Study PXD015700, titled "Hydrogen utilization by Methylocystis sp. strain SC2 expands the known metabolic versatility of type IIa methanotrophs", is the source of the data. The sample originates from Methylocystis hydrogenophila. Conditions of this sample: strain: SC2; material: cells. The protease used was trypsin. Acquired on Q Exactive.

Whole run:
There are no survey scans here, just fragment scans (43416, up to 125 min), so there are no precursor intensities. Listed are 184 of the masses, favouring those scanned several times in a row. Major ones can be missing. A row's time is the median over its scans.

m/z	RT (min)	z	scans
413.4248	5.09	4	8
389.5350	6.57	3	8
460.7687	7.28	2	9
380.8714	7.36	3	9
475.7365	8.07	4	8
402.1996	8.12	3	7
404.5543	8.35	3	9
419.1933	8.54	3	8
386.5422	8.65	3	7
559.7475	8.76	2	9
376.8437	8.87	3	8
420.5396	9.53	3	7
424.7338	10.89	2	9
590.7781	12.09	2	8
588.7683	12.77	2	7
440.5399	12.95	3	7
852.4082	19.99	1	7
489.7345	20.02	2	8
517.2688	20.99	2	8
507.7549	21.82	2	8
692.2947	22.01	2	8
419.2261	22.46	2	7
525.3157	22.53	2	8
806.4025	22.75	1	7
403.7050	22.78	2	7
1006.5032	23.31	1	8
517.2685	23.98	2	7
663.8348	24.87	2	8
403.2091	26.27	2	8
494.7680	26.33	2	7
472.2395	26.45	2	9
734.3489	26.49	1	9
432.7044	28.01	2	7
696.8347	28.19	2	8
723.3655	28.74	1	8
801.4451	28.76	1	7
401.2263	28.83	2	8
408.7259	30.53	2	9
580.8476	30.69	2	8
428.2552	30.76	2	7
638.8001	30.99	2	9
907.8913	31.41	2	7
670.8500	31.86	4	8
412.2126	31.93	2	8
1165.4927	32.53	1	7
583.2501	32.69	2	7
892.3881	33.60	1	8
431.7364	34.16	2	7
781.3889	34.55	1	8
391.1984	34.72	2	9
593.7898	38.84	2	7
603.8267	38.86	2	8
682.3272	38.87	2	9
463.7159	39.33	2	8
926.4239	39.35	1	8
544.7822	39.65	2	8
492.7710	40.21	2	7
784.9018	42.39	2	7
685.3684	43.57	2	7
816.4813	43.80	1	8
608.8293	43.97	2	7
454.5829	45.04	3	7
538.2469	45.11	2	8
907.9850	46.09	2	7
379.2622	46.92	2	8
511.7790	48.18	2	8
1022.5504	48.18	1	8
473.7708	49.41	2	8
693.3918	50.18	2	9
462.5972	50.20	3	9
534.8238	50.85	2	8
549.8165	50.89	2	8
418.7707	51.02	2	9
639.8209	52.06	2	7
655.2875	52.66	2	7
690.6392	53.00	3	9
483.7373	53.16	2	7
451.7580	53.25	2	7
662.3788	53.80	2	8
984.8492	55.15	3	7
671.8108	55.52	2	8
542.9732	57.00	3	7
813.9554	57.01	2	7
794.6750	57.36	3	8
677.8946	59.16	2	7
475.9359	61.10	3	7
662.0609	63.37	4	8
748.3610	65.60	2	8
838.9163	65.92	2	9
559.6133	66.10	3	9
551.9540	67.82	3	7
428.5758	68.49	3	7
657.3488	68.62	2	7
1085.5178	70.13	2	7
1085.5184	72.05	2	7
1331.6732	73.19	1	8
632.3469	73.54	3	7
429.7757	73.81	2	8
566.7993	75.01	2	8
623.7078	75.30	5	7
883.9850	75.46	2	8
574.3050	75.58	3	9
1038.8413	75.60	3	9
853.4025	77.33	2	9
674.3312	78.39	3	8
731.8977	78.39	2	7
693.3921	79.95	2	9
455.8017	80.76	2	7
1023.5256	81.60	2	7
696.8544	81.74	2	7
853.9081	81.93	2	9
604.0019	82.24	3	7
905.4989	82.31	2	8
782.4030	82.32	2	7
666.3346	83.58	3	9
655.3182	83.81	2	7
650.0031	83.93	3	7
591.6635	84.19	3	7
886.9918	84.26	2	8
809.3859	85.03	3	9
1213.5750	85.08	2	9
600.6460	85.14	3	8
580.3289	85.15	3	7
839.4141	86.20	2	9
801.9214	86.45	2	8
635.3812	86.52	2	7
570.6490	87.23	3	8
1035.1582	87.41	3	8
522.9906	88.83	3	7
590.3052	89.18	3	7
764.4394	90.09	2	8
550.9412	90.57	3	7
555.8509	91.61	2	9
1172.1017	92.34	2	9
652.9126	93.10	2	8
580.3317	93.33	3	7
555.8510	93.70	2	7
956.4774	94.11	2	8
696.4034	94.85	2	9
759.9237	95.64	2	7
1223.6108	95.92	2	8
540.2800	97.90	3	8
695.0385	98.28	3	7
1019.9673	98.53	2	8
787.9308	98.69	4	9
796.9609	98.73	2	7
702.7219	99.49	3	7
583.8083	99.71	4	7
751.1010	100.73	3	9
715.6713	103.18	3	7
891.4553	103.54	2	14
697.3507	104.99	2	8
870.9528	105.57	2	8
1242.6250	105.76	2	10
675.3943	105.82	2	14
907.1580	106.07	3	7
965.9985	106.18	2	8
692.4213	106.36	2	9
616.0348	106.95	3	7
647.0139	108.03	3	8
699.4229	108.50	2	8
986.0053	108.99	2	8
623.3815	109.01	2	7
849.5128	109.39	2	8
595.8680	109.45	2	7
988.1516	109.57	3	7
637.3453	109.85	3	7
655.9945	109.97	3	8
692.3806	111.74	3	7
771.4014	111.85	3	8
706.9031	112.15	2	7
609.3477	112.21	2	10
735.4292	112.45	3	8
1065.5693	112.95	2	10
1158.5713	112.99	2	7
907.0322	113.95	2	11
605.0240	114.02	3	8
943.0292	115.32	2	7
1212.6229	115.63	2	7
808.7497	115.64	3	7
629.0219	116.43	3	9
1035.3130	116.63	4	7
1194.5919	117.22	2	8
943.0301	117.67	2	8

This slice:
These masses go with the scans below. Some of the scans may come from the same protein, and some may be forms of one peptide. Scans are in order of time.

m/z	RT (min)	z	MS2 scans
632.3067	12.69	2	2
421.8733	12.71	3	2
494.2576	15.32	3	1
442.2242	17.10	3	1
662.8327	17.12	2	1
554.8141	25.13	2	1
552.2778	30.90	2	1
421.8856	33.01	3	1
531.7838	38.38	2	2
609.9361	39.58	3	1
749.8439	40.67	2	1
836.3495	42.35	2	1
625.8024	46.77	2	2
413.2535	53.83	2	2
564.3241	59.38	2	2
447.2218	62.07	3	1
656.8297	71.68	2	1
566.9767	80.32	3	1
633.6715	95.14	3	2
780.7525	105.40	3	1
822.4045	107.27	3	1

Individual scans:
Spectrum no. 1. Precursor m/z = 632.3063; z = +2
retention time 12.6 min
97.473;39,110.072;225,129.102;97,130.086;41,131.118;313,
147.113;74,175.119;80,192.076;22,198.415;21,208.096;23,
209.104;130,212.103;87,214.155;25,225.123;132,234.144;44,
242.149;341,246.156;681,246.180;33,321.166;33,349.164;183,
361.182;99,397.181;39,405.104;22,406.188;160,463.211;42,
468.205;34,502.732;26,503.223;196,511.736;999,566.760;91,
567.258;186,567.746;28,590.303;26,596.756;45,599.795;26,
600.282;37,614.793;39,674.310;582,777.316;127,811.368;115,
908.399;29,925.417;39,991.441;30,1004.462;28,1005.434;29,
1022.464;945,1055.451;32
Assignment: IQPNHPTDDAR
Probability: 0.99
Ion assignments:
  175.119 y_1 +R
  246.156 y_2 +A
  361.182 y_3 +D
  674.310 y_6 +PTD
  811.368 y_7 +H
  406.188 y_7^2
  925.417 y_8 +N
  463.211 y_8^2
  1022.464 y_9 +P
  511.736 y_9^2
  242.149 b_2 +IQ
  590.303 b_5 +PNH
  397.181 y_7-H2O^2
  1004.462 y_9-H2O
  1005.434 y_9-NH3
  502.732 y_9-H2O^2
  503.223 y_9-NH3^2
  566.760 y_10-H2O^2
  567.258 y_10-NH3^2
  225.123 b_2-NH3
  214.155 a_2
  212.103 internal-PN
  349.164 internal-PNH
  110.072 H immonium

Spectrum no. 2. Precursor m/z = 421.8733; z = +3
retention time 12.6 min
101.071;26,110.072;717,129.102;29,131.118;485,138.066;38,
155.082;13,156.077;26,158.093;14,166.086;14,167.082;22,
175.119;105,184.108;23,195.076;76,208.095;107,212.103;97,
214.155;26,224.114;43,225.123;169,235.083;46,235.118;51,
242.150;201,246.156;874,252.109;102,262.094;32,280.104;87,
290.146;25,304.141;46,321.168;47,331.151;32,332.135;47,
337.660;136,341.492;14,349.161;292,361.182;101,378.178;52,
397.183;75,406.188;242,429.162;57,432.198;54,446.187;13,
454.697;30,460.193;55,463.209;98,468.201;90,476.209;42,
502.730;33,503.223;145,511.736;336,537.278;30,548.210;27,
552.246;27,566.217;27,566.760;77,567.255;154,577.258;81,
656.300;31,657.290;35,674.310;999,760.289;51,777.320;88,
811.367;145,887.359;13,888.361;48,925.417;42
Same neutral mass as scan 1, at another charge and at about the same time. Shared peaks include that scan's y_2, y_3, y_6, y_7, y_7^2, y_8, y_8^2 and y_9^2.
Assignment: IQPNHPTDDAR
Probability: 0.99
Ion assignments:
  175.119 y_1 +R
  246.156 y_2 +A
  361.182 y_3 +D
  476.209 y_4 +D
  577.258 y_5 +T
  674.310 y_6 +P
  337.660 y_6^2
  811.367 y_7 +H
  406.188 y_7^2
  925.417 y_8 +N
  463.209 y_8^2
  511.736 y_9^2 +P
  341.492 y_9^3
  242.150 b_2 +IQ
  158.093 y_1-NH3
  656.300 y_6-H2O
  657.290 y_6-NH3
  397.183 y_7-H2O^2
  454.697 y_8-NH3^2
  502.730 y_9-H2O^2
  503.223 y_9-NH3^2
  566.760 y_10-H2O^2
  567.255 y_10-NH3^2
  225.123 b_2-NH3
  214.155 a_2
  184.108 internal-PN-CO
  212.103 internal-PN
  224.114 internal-NH-CO
  235.118 internal-HP
  252.109 internal-NH
  349.161 internal-PNH
  429.162 internal-PTDD
  101.071 Q immonium
  110.072 H immonium

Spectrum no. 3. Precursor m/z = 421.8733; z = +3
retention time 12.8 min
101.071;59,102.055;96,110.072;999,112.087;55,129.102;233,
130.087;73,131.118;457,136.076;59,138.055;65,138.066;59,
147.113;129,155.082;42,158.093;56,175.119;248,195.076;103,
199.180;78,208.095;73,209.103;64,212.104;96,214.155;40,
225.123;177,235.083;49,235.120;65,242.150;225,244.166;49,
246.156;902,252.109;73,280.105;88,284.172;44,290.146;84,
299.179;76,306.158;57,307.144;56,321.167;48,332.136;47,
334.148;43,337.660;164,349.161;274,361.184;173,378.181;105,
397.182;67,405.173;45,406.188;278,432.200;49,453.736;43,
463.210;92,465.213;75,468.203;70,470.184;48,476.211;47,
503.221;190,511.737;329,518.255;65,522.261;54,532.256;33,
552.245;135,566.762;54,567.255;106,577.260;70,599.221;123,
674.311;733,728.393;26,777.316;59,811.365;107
The same precursor as scan 2 and at about the same time. The peaks in common include that scan's y_4, y_5, y_6, y_6^2, y_7, y_7^2, y_8^2 and y_9^2.
Assignment: IQPNHPTDDAR
Probability: 0.99
Ion assignments:
  175.119 y_1 +R
  246.156 y_2 +A
  361.184 y_3 +D
  476.211 y_4 +D
  577.260 y_5 +T
  674.311 y_6 +P
  337.660 y_6^2
  811.365 y_7 +H
  406.188 y_7^2
  463.210 y_8^2 +N
  511.737 y_9^2 +P
  242.150 b_2 +IQ
  158.093 y_1-NH3
  397.182 y_7-H2O^2
  503.221 y_9-NH3^2
  566.762 y_10-H2O^2
  567.255 y_10-NH3^2
  225.123 b_2-NH3
  214.155 a_2
  212.104 internal-PN
  235.120 internal-HP
  252.109 internal-NH
  349.161 internal-PNH
  101.071 Q immonium
  110.072 H immonium
  112.087 R-NH3 immonium

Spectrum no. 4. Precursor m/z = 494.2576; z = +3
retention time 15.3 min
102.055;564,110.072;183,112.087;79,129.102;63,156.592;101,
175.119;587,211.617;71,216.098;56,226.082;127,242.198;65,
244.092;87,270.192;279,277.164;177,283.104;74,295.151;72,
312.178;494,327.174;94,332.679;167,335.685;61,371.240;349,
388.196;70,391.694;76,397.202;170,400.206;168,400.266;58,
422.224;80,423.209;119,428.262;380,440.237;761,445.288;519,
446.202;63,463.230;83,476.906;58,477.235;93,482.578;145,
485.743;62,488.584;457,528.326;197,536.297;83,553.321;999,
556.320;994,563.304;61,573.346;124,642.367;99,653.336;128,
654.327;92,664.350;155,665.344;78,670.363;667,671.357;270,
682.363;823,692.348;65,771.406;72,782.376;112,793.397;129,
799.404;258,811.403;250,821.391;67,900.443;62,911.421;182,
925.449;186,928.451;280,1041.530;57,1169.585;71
Assignment: RLTGQNEELQHR
Probability: 0.99
Ion assignments:
  175.119 y_1 +R
  312.178 y_2 +H
  156.592 y_2^2
  440.237 y_3 +Q
  553.321 y_4 +L
  277.164 y_4^2
  682.363 y_5 +E
  811.403 y_6 +E
  925.449 y_7 +N
  463.230 y_7^2
  270.192 b_2 +RL
  371.240 b_3 +T
  428.262 b_4 +G
  556.320 b_5 +Q
  670.363 b_6 +N
  335.685 b_6^2
  799.404 b_7 +E
  400.206 b_7^2
  928.451 b_8 +E
  1041.530 b_9 +L
  1169.585 b_10 +Q
  295.151 y_2-NH3
  422.224 y_3-H2O
  423.209 y_3-NH3
  536.297 y_4-NH3
  664.350 y_5-H2O
  332.679 y_5-H2O^2
  793.397 y_6-H2O
  397.202 y_6-H2O^2
  653.336 b_6-NH3
  327.174 b_6-NH3^2
  782.376 b_7-NH3
  391.694 b_7-NH3^2
  911.421 b_8-NH3
  242.198 a_2
  400.266 a_4
  528.326 a_5
  642.367 a_6
  771.406 a_7
  488.584 precursor-NH3^3
  216.098 internal-NE-CO
  226.082 internal-NE-H2O
  244.092 internal-NE
  102.055 E immonium
  110.072 H immonium
  112.087 R-NH3 immonium

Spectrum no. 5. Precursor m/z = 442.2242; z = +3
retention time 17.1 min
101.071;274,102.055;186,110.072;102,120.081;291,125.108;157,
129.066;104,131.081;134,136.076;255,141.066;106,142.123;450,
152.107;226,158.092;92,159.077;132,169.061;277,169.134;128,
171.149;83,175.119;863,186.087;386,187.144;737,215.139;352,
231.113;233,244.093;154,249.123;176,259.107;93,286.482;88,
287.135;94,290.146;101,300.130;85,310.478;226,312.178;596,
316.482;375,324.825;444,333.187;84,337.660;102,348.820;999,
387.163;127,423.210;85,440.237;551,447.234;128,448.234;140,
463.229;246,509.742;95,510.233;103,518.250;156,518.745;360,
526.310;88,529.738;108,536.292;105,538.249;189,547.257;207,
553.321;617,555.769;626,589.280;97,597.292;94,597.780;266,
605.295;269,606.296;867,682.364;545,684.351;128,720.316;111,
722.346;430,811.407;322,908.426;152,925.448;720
Relative to scan 4, the neutral mass is about 156.10 Da lighter. Shared peaks include that scan's y_1, y_2, y_3, y_4, y_5, y_6, y_7 and y_7^2. Moved by the same mass: that scan's b_3 to 215.139 (b_2 here).
Assignment: LTGQNEELQHR
Probability: 0.99
Ion assignments:
  175.119 y_1 +R
  312.178 y_2 +H
  440.237 y_3 +Q
  553.321 y_4 +L
  682.364 y_5 +E
  811.407 y_6 +E
  925.448 y_7 +N
  463.229 y_7^2
  555.769 y_9^2 +GQ
  606.296 y_10^2 +T
  215.139 b_2 +LT
  158.092 y_1-NH3
  423.210 y_3-NH3
  536.292 y_4-NH3
  908.426 y_7-NH3
  518.250 y_8-H2O^2
  518.745 y_8-NH3^2
  547.257 y_9-NH3^2
  597.292 y_10-H2O^2
  597.780 y_10-NH3^2
  187.144 a_2
  131.081 internal-TG-CO
  141.066 internal-TG-H2O
  159.077 internal-TG
  186.087 internal-GQ
  244.093 internal-NE
  287.135 internal-TGQ
  300.130 internal-GQN
  101.071 Q immonium
  102.055 E immonium
  110.072 H immonium

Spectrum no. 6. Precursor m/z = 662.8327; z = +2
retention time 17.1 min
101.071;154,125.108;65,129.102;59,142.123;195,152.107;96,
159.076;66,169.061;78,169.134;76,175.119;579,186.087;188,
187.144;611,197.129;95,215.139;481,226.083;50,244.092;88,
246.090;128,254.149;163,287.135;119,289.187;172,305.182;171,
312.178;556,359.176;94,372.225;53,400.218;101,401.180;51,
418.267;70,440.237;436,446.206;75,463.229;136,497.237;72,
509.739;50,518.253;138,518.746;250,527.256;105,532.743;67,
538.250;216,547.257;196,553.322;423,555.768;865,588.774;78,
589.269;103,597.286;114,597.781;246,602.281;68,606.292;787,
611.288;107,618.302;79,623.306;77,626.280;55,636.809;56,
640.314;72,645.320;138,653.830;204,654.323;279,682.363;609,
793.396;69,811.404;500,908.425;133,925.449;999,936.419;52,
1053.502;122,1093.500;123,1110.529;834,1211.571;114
Same neutral mass as scan 5, at another charge and at about the same time. Shared peaks include that scan's y_3, y_4, y_5, y_6, y_7, y_7^2, y_9^2 and y_10^2.
Assignment: LTGQNEELQHR
Probability: 0.99
Ion assignments:
  175.119 y_1 +R
  312.178 y_2 +H
  440.237 y_3 +Q
  553.322 y_4 +L
  682.363 y_5 +E
  811.404 y_6 +E
  925.449 y_7 +N
  463.229 y_7^2
  1053.502 y_8 +Q
  527.256 y_8^2
  1110.529 y_9 +G
  555.768 y_9^2
  1211.571 y_10 +T
  606.292 y_10^2
  215.139 b_2 +LT
  400.218 b_4 +GQ
  793.396 y_6-H2O
  908.425 y_7-NH3
  518.253 y_8-H2O^2
  518.746 y_8-NH3^2
  1093.500 y_9-NH3
  547.257 y_9-NH3^2
  597.286 y_10-H2O^2
  597.781 y_10-NH3^2
  197.129 b_2-H2O
  254.149 b_3-H2O
  497.237 b_5-NH3
  626.280 b_6-NH3
  187.144 a_2
  372.225 a_4
  653.830 precursor-H2O^2
  654.323 precursor-NH3^2
  159.076 internal-TG
  186.087 internal-GQ
  226.083 internal-NE-H2O
  244.092 internal-NE
  287.135 internal-TGQ
  401.180 internal-TGQN
  101.071 Q immonium

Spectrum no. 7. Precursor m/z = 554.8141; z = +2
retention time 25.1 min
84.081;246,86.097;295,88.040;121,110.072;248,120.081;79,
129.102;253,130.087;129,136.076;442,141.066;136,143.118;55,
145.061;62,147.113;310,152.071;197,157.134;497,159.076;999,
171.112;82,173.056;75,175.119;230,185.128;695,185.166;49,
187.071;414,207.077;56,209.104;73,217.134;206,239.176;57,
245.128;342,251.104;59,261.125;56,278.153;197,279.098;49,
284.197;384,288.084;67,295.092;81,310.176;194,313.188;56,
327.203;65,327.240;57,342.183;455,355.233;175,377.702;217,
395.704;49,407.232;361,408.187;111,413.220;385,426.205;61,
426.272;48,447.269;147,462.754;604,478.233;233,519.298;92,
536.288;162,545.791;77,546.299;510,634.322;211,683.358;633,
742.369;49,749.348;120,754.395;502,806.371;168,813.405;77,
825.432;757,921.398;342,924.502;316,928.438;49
Assignment: ALVAAHGNSLR
Probability: 0.99
Ion assignments:
  175.119 y_1 +R
  546.299 y_5
  683.358 y_6 +H
  342.183 y_6^2
  754.395 y_7 +A
  377.702 y_7^2
  825.432 y_8 +A
  413.220 y_8^2
  924.502 y_9 +V
  462.754 y_9^2
  519.298 y_10^2 +L
  185.128 b_2 +AL
  284.197 b_3 +V
  355.233 b_4 +A
  426.272 b_5 +A
  157.134 a_2
  327.240 a_4
  143.118 internal-VA-CO
  171.112 internal-VA
  209.104 internal-AH
  86.097 L/I immonium
  110.072 H immonium

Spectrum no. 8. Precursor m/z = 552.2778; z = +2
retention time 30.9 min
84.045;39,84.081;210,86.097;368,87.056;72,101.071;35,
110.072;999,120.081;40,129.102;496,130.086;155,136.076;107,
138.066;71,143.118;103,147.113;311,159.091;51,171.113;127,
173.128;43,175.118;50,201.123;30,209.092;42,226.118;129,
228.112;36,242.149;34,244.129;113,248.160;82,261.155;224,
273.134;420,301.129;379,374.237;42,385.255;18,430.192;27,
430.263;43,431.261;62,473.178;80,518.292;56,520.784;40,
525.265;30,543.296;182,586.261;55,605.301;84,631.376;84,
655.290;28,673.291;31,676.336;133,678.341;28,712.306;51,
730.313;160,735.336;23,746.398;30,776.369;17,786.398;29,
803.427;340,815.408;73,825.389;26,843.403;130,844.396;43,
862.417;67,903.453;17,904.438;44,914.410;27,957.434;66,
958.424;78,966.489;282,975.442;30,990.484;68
Assignment: HYGDLSGLNK
Probability: 0.99
Ion assignments:
  147.113 y_1 +K
  261.155 y_2 +N
  374.237 y_3 +L
  431.261 y_4 +G
  518.292 y_5 +S
  631.376 y_6 +L
  746.398 y_7 +D
  803.427 y_8 +G
  966.489 y_9 +Y
  301.129 b_2 +HY
  473.178 b_4 +GD
  586.261 b_5 +L
  673.291 b_6 +S
  730.313 b_7 +G
  843.403 b_8 +L
  957.434 b_9 +N
  129.102 y_1-H2O
  130.086 y_1-NH3
  244.129 y_2-NH3
  786.398 y_8-NH3
  655.290 b_6-H2O
  712.306 b_7-H2O
  825.389 b_8-H2O
  273.134 a_2
  815.408 a_8
  143.118 internal-GL-CO
  171.113 internal-GL
  173.128 internal-LS-CO
  201.123 internal-LS
  84.081 K-NH3 immonium
  86.097 L/I immonium
  87.056 N immonium
  110.072 H immonium
  136.076 Y immonium

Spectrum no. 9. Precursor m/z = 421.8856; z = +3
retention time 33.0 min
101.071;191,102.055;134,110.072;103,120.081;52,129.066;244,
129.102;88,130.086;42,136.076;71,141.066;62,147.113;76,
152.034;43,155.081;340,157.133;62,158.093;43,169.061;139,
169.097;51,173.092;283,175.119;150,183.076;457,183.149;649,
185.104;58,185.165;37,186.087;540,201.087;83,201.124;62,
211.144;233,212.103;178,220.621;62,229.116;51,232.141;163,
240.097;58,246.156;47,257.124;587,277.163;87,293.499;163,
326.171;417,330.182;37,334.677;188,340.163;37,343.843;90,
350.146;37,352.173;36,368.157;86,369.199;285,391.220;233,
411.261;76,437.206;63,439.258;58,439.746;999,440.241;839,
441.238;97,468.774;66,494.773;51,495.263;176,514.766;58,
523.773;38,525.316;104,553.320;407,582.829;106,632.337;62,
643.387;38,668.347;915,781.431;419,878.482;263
Assignment: EAGQPLDIAHGR
Probability: 0.99
Ion assignments:
  175.119 y_1 +R
  232.141 y_2 +G
  369.199 y_3 +H
  185.104 y_3^2
  440.241 y_4 +A
  220.621 y_4^2
  553.320 y_5 +I
  277.163 y_5^2
  668.347 y_6 +D
  334.677 y_6^2
  781.431 y_7 +L
  391.220 y_7^2
  878.482 y_8 +P
  439.746 y_8^2
  201.087 b_2 +EA
  158.093 y_1-NH3
  352.173 y_3-NH3
  494.773 y_9-H2O^2
  495.263 y_9-NH3^2
  523.773 y_10-NH3^2
  183.076 b_2-H2O
  240.097 b_3-H2O
  368.157 b_4-H2O
  102.055 a_1
  173.092 a_2
  129.066 internal-AG
  183.149 internal-PL-CO
  186.087 internal-GQ
  201.124 internal-LD-CO
  211.144 internal-PL
  229.116 internal-LD
  257.124 internal-AGQ
  326.171 internal-PLD
  439.258 internal-PLDI
  101.071 Q immonium
  110.072 H immonium

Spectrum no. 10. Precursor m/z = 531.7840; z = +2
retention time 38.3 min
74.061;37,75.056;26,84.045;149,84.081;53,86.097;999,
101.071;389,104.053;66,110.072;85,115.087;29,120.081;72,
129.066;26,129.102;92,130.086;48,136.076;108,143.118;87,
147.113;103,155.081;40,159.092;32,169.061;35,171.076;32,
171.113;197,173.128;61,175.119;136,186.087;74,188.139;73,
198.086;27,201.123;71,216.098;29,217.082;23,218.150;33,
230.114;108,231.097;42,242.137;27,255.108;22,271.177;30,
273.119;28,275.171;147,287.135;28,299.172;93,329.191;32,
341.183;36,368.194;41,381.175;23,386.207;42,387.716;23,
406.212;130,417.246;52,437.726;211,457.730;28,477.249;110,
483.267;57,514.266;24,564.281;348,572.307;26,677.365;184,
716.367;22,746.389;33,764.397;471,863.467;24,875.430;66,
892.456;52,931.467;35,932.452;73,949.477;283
Assignment: LGQSLSAMGAK
Probability: 0.99
Ion assignments:
  147.113 y_1 +K
  218.150 y_2 +A
  275.171 y_3 +G
  406.212 y_4 +M
  477.249 y_5 +A
  564.281 y_6 +S
  677.365 y_7 +L
  764.397 y_8 +S
  892.456 y_9 +Q
  949.477 y_10 +G
  171.113 b_2 +LG
  299.172 b_3 +Q
  386.207 b_4 +S
  129.102 y_1-H2O
  130.086 y_1-NH3
  201.123 y_2-NH3
  746.389 y_8-H2O
  875.430 y_9-NH3
  437.726 y_9-H2O^2
  931.467 y_10-H2O
  932.452 y_10-NH3
  368.194 b_4-H2O
  143.118 a_2
  271.177 a_3
  129.066 internal-GA
  186.087 internal-GQ
  198.086 internal-QS-H2O
  216.098 internal-QS
  255.108 internal-GQS-H2O
  273.119 internal-GQS
  84.045 Q-NH3 immonium
  84.081 K-NH3 immonium
  86.097 L/I immonium
  101.071 Q immonium
  104.053 M immonium

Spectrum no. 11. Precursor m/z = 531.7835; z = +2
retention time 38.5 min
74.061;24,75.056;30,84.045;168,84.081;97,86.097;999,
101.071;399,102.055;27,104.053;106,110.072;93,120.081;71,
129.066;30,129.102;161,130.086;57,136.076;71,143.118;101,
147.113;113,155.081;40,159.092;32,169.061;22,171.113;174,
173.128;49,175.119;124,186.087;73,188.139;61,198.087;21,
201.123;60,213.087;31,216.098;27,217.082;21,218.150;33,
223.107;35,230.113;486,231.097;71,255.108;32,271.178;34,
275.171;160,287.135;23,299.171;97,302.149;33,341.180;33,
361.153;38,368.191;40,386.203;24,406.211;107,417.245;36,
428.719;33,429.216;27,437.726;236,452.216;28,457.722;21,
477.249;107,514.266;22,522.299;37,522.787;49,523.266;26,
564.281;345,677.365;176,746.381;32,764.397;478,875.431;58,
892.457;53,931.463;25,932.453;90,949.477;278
Same precursor as scan 10 and at about the same time. Recurring here: that scan's y_3, y_4, y_5, y_6, y_7, y_8, y_9 and y_10.
Assignment: LGQSLSAMGAK
Probability: 0.99
Ion assignments:
  147.113 y_1 +K
  218.150 y_2 +A
  275.171 y_3 +G
  406.211 y_4 +M
  477.249 y_5 +A
  564.281 y_6 +S
  677.365 y_7 +L
  764.397 y_8 +S
  892.457 y_9 +Q
  949.477 y_10 +G
  171.113 b_2 +LG
  299.171 b_3 +Q
  386.203 b_4 +S
  129.102 y_1-H2O
  130.086 y_1-NH3
  201.123 y_2-NH3
  746.381 y_8-H2O
  875.431 y_9-NH3
  437.726 y_9-H2O^2
  931.463 y_10-H2O
  932.453 y_10-NH3
  368.191 b_4-H2O
  143.118 a_2
  271.178 a_3
  523.266 precursor-NH3^2
  129.066 internal-GA
  186.087 internal-GQ
  198.087 internal-QS-H2O
  216.098 internal-QS
  84.045 Q-NH3 immonium
  84.081 K-NH3 immonium
  86.097 L/I immonium
  101.071 Q immonium
  104.053 M immonium

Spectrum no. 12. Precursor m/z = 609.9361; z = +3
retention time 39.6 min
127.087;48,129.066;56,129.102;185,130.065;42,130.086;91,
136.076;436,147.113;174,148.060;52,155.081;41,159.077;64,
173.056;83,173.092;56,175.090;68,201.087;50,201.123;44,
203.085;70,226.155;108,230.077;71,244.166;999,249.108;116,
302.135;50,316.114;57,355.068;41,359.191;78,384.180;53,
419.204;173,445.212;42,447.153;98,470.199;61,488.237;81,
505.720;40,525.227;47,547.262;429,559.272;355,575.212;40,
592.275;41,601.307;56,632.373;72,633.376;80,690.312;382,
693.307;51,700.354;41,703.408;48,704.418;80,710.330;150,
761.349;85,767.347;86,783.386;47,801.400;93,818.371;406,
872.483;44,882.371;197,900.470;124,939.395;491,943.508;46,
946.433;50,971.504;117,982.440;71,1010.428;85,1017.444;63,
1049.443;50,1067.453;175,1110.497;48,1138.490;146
Assignment: RFDQYGDGAGAMAEDPK
Probability: 0.99
Ion assignments:
  147.113 y_1 +K
  244.166 y_2 +P
  359.191 y_3 +D
  488.237 y_4 +E
  559.272 y_5 +A
  690.312 y_6 +M
  761.349 y_7 +A
  818.371 y_8 +G
  445.212 y_9^2 +A
  946.433 y_10 +G
  419.204 b_3 +RFD
  547.262 b_4 +Q
  710.330 b_5 +Y
  767.347 b_6 +G
  384.180 b_6^2
  882.371 b_7 +D
  939.395 b_8 +G
  470.199 b_8^2
  1010.428 b_9 +A
  505.720 b_9^2
  1067.453 b_10 +G
  1138.490 b_11 +A
  129.102 y_1-H2O
  130.086 y_1-NH3
  226.155 y_2-H2O
  1049.443 b_10-H2O
  525.227 b_10-H2O^2
  982.440 a_9
  1110.497 a_11
  129.066 internal-GA
  173.056 internal-GD
  173.092 internal-AE-CO
  175.090 internal-AM-CO
  201.087 internal-AE
  203.085 internal-AM
  230.077 internal-GDG
  316.114 internal-AED
  447.153 internal-MAED
  136.076 Y immonium

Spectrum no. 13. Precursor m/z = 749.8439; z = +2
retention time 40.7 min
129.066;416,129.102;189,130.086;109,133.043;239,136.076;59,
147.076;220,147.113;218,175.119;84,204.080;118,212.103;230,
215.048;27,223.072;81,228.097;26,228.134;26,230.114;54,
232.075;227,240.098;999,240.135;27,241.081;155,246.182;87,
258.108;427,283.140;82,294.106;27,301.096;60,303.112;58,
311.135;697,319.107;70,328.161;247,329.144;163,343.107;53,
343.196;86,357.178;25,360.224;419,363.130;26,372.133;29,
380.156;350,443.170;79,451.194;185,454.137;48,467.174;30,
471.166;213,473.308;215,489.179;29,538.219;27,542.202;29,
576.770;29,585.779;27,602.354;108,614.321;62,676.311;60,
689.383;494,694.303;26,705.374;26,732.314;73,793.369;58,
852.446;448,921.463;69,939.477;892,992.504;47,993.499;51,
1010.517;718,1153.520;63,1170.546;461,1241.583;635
Assignment: EQAC[Carbamidomethyl]ASYSEINVK
Probability: 0.99
Ion assignments:
  147.113 y_1 +K
  246.182 y_2 +V
  360.224 y_3 +N
  473.308 y_4 +I
  602.354 y_5 +E
  689.383 y_6 +S
  852.446 y_7 +Y
  939.477 y_8 +S
  1010.517 y_9 +A
  1170.546 y_10 +C[Carbamidomethyl]
  585.779 y_10^2
  1241.583 y_11 +A
  258.108 b_2 +EQ
  329.144 b_3 +A
  489.179 b_4 +C[Carbamidomethyl]
  129.102 y_1-H2O
  130.086 y_1-NH3
  343.196 y_3-NH3
  921.463 y_8-H2O
  992.504 y_9-H2O
  1153.520 y_10-NH3
  576.770 y_10-H2O^2
  240.098 b_2-H2O
  241.081 b_2-NH3
  311.135 b_3-H2O
  471.166 b_4-H2O
  542.202 b_5-H2O
  230.114 a_2
  204.080 internal-AC[Carbamidomethyl]-CO
  228.134 internal-IN
  232.075 internal-AC[Carbamidomethyl]
  301.096 internal-C[Carbamidomethyl]AS-H2O
  303.112 internal-AC[Carbamidomethyl]A
  319.107 internal-C[Carbamidomethyl]AS
  357.178 internal-EIN
  467.174 internal-SYSE
  133.043 C(cam) immonium
  136.076 Y immonium
  993.499 y_9-H2O isotope

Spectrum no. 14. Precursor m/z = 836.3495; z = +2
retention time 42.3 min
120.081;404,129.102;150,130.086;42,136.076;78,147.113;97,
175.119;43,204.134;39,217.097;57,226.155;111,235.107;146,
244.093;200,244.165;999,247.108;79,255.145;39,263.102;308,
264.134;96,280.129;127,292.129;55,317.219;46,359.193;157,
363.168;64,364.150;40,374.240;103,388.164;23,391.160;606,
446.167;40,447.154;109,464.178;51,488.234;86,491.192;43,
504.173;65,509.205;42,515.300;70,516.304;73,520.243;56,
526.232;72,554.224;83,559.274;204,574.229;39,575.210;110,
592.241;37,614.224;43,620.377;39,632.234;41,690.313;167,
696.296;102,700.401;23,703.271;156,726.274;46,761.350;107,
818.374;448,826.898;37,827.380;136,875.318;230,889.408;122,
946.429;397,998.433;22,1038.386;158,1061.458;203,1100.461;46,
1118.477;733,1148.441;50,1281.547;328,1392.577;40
Relative to scan 12, this peptide measures about 156.10 Da lighter. Shared peaks include scan 12's y_2, y_3, y_4, y_5, y_6, y_7, y_8 and y_10. Moved by the same mass: that scan's b_3 to 263.102 (b_2 here), b_4 to 391.160 (b_3 here), b_5 to 554.224 (b_4 here), b_7 to 726.274 (b_6 here).
Assignment: FDQYGDGAGAMAEDPK
Probability: 0.99
Ion assignments:
  147.113 y_1 +K
  244.165 y_2 +P
  359.193 y_3 +D
  488.234 y_4 +E
  559.274 y_5 +A
  690.313 y_6 +M
  761.350 y_7 +A
  818.374 y_8 +G
  889.408 y_9 +A
  946.429 y_10 +G
  1061.458 y_11 +D
  1118.477 y_12 +G
  1281.547 y_13 +Y
  263.102 b_2 +FD
  391.160 b_3 +Q
  554.224 b_4 +Y
  726.274 b_6 +GD
  129.102 y_1-H2O
  130.086 y_1-NH3
  226.155 y_2-H2O
  1100.461 y_12-H2O
  1392.577 y_14-NH3
  696.296 y_14-H2O^2
  235.107 a_2
  363.168 a_3
  526.232 a_4
  244.093 internal-DQ
  264.134 internal-QY-CO
  292.129 internal-QY
  447.154 internal-MAED
  464.178 internal-DQYG
  120.081 F immonium
  136.076 Y immonium

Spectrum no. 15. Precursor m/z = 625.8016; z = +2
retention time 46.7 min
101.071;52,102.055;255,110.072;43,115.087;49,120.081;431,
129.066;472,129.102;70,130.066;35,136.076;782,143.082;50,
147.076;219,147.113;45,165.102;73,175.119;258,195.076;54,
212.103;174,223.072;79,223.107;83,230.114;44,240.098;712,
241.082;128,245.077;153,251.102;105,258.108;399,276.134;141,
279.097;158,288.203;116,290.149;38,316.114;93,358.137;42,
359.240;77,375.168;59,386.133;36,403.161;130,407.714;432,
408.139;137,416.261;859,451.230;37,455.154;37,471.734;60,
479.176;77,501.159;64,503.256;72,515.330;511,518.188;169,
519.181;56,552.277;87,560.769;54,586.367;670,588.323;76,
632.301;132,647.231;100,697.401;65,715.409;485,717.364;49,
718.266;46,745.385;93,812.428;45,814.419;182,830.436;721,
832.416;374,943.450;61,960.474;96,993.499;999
Assignment: EQYDEAVGALR
Probability: 0.99
Ion assignments:
  175.119 y_1 +R
  288.203 y_2 +L
  359.240 y_3 +A
  416.261 y_4 +G
  515.330 y_5 +V
  586.367 y_6 +A
  715.409 y_7 +E
  830.436 y_8 +D
  993.499 y_9 +Y
  258.108 b_2 +EQ
  697.401 y_7-H2O
  812.428 y_8-H2O
  552.277 y_10-H2O^2
  240.098 b_2-H2O
  241.082 b_2-NH3
  403.161 b_3-H2O
  518.188 b_4-H2O
  647.231 b_5-H2O
  718.266 b_6-H2O
  102.055 a_1
  230.114 a_2
  129.066 internal-GA
  245.077 internal-DE
  251.102 internal-YD-CO
  279.097 internal-YD
  316.114 internal-DEA
  408.139 internal-YDE
  479.176 internal-YDEA
  101.071 Q immonium
  136.076 Y immonium
Likely also present: AAFQSLEEQAR (2+, m/z 625.31): b_2 143.082, b_3 290.149, y_4 503.256, y_5 632.301, y_6 745.385, y_7 832.416, y_8 960.474

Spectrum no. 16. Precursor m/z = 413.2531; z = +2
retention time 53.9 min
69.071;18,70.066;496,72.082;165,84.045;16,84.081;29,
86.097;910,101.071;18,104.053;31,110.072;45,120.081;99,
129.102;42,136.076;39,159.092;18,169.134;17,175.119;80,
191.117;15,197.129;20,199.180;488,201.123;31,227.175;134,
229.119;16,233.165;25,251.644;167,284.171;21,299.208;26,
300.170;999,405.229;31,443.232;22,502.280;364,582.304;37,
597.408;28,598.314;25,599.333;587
Assignment: ILPPVMR
Probability: 0.95
Ion assignments:
  175.119 y_1 +R
  405.229 y_3 +VM
  502.280 y_4 +P
  251.644 y_4^2
  599.333 y_5 +P
  300.170 y_5^2
  227.175 b_2 +IL
  582.304 y_5-NH3
  199.180 a_2
  169.134 internal-PV-CO
  197.129 internal-PV
  70.066 P immonium
  72.082 V immonium
  86.097 L/I immonium
  104.053 M immonium

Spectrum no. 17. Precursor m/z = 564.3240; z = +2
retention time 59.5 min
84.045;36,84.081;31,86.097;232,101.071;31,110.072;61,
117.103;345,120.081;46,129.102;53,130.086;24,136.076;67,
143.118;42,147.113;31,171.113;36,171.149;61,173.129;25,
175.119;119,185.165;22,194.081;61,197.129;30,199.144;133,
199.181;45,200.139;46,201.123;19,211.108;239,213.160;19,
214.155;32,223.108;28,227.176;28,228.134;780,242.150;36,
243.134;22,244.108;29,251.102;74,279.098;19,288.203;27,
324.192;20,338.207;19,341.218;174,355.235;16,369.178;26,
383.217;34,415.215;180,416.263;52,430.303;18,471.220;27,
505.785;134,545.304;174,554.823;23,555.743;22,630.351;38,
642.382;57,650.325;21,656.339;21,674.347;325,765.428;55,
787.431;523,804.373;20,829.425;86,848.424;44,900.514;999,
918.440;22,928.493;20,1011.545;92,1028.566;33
Assignment: VQLLEEQLR
Probability: 0.99
Ion assignments:
  175.119 y_1 +R
  288.203 y_2 +L
  416.263 y_3 +Q
  545.304 y_4 +E
  674.347 y_5 +E
  787.431 y_6 +L
  900.514 y_7 +L
  1028.566 y_8 +Q
  228.134 b_2 +VQ
  341.218 b_3 +L
  656.339 y_5-H2O
  1011.545 y_8-NH3
  505.785 y_8-H2O^2
  211.108 b_2-NH3
  324.192 b_3-NH3
  200.139 a_2
  199.181 internal-LL-CO
  214.155 internal-QL-CO
  227.176 internal-LL
  242.150 internal-QL
  243.134 internal-LE
  355.235 internal-QLL
  84.045 E-H2O immonium
  86.097 L/I immonium
  101.071 Q immonium

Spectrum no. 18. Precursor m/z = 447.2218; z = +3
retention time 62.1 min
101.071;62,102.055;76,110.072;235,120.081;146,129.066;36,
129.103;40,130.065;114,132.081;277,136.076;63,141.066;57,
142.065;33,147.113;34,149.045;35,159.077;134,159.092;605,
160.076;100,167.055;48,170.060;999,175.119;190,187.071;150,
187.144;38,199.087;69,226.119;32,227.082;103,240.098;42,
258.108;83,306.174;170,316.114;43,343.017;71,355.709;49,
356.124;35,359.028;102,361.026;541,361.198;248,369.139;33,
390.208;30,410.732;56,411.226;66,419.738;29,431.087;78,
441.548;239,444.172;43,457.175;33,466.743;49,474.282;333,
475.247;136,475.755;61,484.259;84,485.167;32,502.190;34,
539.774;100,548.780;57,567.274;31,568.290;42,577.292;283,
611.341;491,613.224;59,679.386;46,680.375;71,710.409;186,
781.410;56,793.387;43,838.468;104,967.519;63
Assignment: WGEEQVHLWR
Probability: 0.99
Ion assignments:
  175.119 y_1 +R
  361.198 y_2 +W
  474.282 y_3 +L
  611.341 y_4 +H
  306.174 y_4^2
  710.409 y_5 +V
  355.709 y_5^2
  838.468 y_6 +Q
  419.738 y_6^2
  967.519 y_7 +E
  484.259 y_7^2
  548.780 y_8^2 +E
  577.292 y_9^2 +G
  502.190 b_4
  411.226 y_6-NH3^2
  539.774 y_8-H2O^2
  568.290 y_9-H2O^2
  613.224 b_5-NH3
  441.548 precursor-NH3^3
  159.077 internal-GE-CO
  187.071 internal-GE
  240.098 internal-EQ-H2O
  258.108 internal-EQ
  316.114 internal-GEE
  444.172 internal-GEEQ
  101.071 Q immonium
  102.055 E immonium
  110.072 H immonium
  159.092 W immonium

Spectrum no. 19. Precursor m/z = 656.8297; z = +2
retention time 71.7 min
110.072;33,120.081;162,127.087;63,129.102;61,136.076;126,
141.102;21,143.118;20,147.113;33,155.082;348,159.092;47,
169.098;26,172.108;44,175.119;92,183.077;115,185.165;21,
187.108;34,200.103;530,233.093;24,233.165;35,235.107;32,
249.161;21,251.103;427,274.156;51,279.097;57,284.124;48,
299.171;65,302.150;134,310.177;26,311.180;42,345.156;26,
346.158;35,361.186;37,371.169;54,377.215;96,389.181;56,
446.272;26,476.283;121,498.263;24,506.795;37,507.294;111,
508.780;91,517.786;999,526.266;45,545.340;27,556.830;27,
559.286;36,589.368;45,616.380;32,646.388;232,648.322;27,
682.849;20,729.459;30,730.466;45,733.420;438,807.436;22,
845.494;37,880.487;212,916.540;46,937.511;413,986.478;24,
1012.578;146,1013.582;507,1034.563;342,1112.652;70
Assignment: DYPGFSGLVTTR
Probability: 0.99
Ion assignments:
  175.119 y_1 +R
  377.215 y_3 +TT
  476.283 y_4 +V
  589.368 y_5 +L
  646.388 y_6 +G
  733.420 y_7 +S
  880.487 y_8 +F
  937.511 y_9 +G
  1034.563 y_10 +P
  517.786 y_10^2
  279.097 b_2 +DY
  508.780 y_10-H2O^2
  251.103 a_2
  648.322 precursor-NH3^2
  127.087 internal-PG-CO
  155.082 internal-PG
  235.107 internal-FS
  302.150 internal-PGF
  389.181 internal-PGFS
  559.286 internal-PGFSGL
  120.081 F immonium
  136.076 Y immonium

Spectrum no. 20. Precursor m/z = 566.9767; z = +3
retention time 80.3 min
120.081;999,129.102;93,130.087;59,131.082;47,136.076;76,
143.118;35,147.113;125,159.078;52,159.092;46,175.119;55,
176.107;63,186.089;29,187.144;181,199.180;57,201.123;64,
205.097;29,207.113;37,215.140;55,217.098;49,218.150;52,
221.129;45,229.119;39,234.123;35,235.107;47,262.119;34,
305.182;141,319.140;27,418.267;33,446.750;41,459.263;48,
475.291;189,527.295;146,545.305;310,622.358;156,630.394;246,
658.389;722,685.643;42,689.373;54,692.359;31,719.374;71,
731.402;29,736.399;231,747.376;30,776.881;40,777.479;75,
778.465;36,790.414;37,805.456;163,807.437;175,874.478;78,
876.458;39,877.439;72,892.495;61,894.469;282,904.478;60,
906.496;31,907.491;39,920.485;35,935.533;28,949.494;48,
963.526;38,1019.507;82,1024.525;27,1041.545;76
Assignment: RLSTSLFSANFGLSAK
Probability: 0.99
Ion assignments:
  147.113 y_1 +K
  218.150 y_2 +A
  305.182 y_3 +S
  418.267 y_4 +L
  475.291 y_5 +G
  622.358 y_6 +F
  736.399 y_7 +N
  807.437 y_8 +A
  894.469 y_9 +S
  1041.545 y_10 +F
  545.305 b_5
  658.389 b_6 +L
  805.456 b_7 +F
  892.495 b_8 +S
  446.750 b_8^2
  963.526 b_9 +A
  129.102 y_1-H2O
  130.087 y_1-NH3
  201.123 y_2-NH3
  719.374 y_7-NH3
  790.414 y_8-NH3
  876.458 y_9-H2O
  877.439 y_9-NH3
  221.129 b_4-NH3^2
  527.295 b_5-H2O
  874.478 b_8-H2O
  630.394 a_6
  935.533 a_9
  131.082 internal-SA-CO
  159.078 internal-SA
  186.089 internal-AN
  205.097 internal-FG
  207.113 internal-FS-CO
  217.098 internal-FS-H2O
  234.123 internal-NF-CO
  235.107 internal-FS
  262.119 internal-NF
  319.140 internal-NFG
  120.081 F immonium

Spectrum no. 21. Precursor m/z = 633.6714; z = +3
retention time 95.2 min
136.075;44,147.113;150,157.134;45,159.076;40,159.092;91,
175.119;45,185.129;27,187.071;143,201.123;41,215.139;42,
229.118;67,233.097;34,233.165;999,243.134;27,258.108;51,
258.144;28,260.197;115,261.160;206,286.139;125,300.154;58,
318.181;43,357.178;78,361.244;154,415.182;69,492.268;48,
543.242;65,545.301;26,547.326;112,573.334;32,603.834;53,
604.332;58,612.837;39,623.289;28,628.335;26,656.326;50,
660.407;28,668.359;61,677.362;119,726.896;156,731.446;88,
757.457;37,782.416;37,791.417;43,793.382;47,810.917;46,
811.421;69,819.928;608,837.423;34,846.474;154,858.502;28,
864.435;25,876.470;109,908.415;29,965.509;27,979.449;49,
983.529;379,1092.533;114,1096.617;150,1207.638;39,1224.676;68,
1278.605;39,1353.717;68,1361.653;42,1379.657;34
Assignment: FLGEVEQIHDALWTLK
Probability: 0.99
Ion assignments:
  147.113 y_1 +K
  260.197 y_2 +L
  361.244 y_3 +T
  547.326 y_4 +W
  660.407 y_5 +L
  731.446 y_6 +A
  846.474 y_7 +D
  983.529 y_8 +H
  492.268 y_8^2
  1096.617 y_9 +I
  1224.676 y_10 +Q
  612.837 y_10^2
  1353.717 y_11 +E
  677.362 y_11^2
  726.896 y_12^2 +V
  791.417 y_13^2 +E
  819.928 y_14^2 +G
  876.470 y_15^2 +L
  261.160 b_2 +FL
  318.181 b_3 +G
  1207.638 y_10-NH3
  603.834 y_10-H2O^2
  604.332 y_10-NH3^2
  668.359 y_11-H2O^2
  782.416 y_13-H2O^2
  810.917 y_14-H2O^2
  811.421 y_14-NH3^2
  233.165 a_2
  157.134 internal-AL-CO
  159.076 internal-GE-CO
  185.129 internal-AL
  187.071 internal-GE
  201.123 internal-EV-CO
  215.139 internal-TL
  229.118 internal-EV
  258.108 internal-EQ
  286.139 internal-GEV
  300.154 internal-LGE
  357.178 internal-VEQ
  415.182 internal-GEVE
  159.092 W immonium

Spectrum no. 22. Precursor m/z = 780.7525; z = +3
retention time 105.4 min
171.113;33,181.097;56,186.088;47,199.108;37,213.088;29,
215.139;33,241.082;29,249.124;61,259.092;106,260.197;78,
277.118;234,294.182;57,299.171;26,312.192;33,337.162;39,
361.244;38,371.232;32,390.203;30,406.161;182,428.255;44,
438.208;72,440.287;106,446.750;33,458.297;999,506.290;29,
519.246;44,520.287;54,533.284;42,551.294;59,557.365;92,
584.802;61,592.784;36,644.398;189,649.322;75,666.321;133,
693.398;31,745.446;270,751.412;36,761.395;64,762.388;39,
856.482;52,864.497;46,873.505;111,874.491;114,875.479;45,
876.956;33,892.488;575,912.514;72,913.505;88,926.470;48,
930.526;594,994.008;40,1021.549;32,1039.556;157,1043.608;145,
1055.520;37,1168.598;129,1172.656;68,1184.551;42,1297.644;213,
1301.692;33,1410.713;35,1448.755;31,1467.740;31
Assignment: AQHTIDLIFEELGQTSVPTIK
Probability: 0.99
Ion assignments:
  260.197 y_2 +IK
  361.244 y_3 +T
  458.297 y_4 +P
  557.365 y_5 +V
  644.398 y_6 +S
  745.446 y_7 +T
  873.505 y_8 +Q
  930.526 y_9 +G
  1043.608 y_10 +L
  1172.656 y_11 +E
  1301.692 y_12 +E
  1448.755 y_13 +F
  337.162 b_3 +AQH
  438.208 b_4 +T
  551.294 b_5 +I
  666.321 b_6 +D
  390.203 b_7^2 +L
  892.488 b_8 +I
  446.750 b_8^2
  1039.556 b_9 +F
  520.287 b_9^2
  1168.598 b_10 +E
  584.802 b_10^2
  1297.644 b_11 +E
  649.322 b_11^2
  1410.713 b_12 +L
  1467.740 b_13 +G
  440.287 y_4-H2O
  856.482 y_8-NH3
  428.255 y_8-H2O^2
  912.514 y_9-H2O
  913.505 y_9-NH3
  533.284 b_5-H2O
  761.395 b_7-H2O
  1021.549 b_9-H2O
  864.497 a_8
  171.113 internal-LG
  181.097 internal-PT-H2O
  186.088 internal-GQ
  199.108 internal-PT
  215.139 internal-TI
  241.082 internal-EE-H2O
  249.124 internal-FE-CO
  259.092 internal-EE
  277.118 internal-FE
  294.182 internal-PTI-H2O
  299.171 internal-LGQ
  312.192 internal-PTI
  406.161 internal-FEE
  519.246 internal-IFEE

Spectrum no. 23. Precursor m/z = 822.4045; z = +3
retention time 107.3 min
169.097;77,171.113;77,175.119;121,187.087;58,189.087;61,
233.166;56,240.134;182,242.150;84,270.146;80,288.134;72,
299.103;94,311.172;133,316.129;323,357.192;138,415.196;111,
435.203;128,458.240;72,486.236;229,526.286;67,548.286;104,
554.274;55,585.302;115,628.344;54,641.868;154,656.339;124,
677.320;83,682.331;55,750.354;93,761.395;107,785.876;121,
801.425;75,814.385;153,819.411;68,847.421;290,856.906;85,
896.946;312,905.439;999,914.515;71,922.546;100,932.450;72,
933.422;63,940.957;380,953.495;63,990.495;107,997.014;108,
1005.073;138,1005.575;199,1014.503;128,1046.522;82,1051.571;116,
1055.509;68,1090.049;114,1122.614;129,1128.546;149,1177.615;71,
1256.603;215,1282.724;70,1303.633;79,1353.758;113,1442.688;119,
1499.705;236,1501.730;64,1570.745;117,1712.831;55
Assignment: GLWEVAPAAAGWQNSLHEIMER
Probability: 0.99
Ion assignments:
  175.119 y_1 +R
  435.203 y_3 +ME
  548.286 y_4 +I
  814.385 y_6 +HE
  1014.503 y_8 +SL
  1128.546 y_9 +N
  1256.603 y_10 +Q
  1442.688 y_11 +W
  1499.705 y_12 +G
  750.354 y_12^2
  1570.745 y_13 +A
  785.876 y_13^2
  1712.831 y_15 +AA
  856.906 y_15^2
  905.439 y_16^2 +P
  940.957 y_17^2 +A
  990.495 y_18^2 +V
  171.113 b_2 +GL
  357.192 b_3 +W
  486.236 b_4 +E
  585.302 b_5 +V
  656.339 b_6 +A
  932.450 y_17-NH3^2
  458.240 a_4
  628.344 a_6
  169.097 internal-AP
  240.134 internal-APA
  288.134 internal-WE-CO
  311.172 internal-APAA
  316.129 internal-WE
  415.196 internal-WEV
  554.274 internal-PAAAGW
Likely also present: TSVGESLVGDGNEVAHIDLIMGPR (3+, m/z 822.74): b_2 189.087, y_7 801.425, y_8 914.515, y_9 1051.571, y_10 1122.614

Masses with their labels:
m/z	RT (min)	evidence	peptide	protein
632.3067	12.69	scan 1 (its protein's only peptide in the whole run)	IQPNHPTDDAR	eutB (rests on one peptide)
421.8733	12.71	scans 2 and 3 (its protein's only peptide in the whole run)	IQPNHPTDDAR	eutB (rests on one peptide)
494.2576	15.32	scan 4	RLTGQNEELQHR	ybgF
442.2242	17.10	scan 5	LTGQNEELQHR	ybgF
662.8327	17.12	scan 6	LTGQNEELQHR	ybgF
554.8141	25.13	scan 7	ALVAAHGNSLR	gpmA
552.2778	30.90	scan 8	HYGDLSGLNK	gpmA
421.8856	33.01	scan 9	EAGQPLDIAHGR	ybgF
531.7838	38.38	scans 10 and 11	LGQSLSAMGAK	ybgF
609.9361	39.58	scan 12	RFDQYGDGAGAMAEDPK	NAD(P)/FAD-dependent oxidoreductase (A0ABX6EJ79)
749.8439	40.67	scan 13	EQAC[Carbamidomethyl]ASYSEINVK	ybgF
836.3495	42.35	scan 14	FDQYGDGAGAMAEDPK	NAD(P)/FAD-dependent oxidoreductase (A0ABX6EJ79)
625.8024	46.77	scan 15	EQYDEAVGALR	ybgF
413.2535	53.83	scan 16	ILPPVMR	gpmA
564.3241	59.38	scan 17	VQLLEEQLR	ybgF
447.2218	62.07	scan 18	WGEEQVHLWR	gpmA
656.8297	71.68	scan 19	DYPGFSGLVTTR	NAD(P)/FAD-dependent oxidoreductase (A0ABX6EJ79)
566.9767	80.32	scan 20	RLSTSLFSANFGLSAK	NAD(P)/FAD-dependent oxidoreductase (A0ABX6EJ79)
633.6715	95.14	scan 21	FLGEVEQIHDALWTLK	NAD(P)/FAD-dependent oxidoreductase (A0ABX6EJ79)
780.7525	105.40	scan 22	AQHTIDLIFEELGQTSVPTIK	gpmA
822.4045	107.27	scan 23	GLWEVAPAAAGWQNSLHEIMER	NAD(P)/FAD-dependent oxidoreductase (A0ABX6EJ79)

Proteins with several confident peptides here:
- Scans 4, 5, 6, 9, 10, 11, 13, 15 and 17: 7 peptides of Cell division coordinator CpoB (ybgF, A0A3G8M3X0, Methylocystis rosea). These scans cover residues 73-93, 173-184, 206-216 and 284-307 of its 328 residues.
- Scans 7, 8, 16, 18 and 22: 5 peptides of 2,3-bisphosphoglycerate-dependent phosphoglycerate mutase (gpmA, A0ABX6EDL8, Methylocystis rosea). These scans cover residues 64-84, 92-101, 108-117, 145-151 and 155-165 of its 207 residues.
- Scans 12, 14, 19, 20, 21 and 23: 6 peptides of NAD(P)/FAD-dependent oxidoreductase (F7D13_11745, A0ABX6EJ79, Methylocystis rosea). These scans cover residues 131-146, 160-181, 317-332, 352-368 and 431-442 of its 522 residues.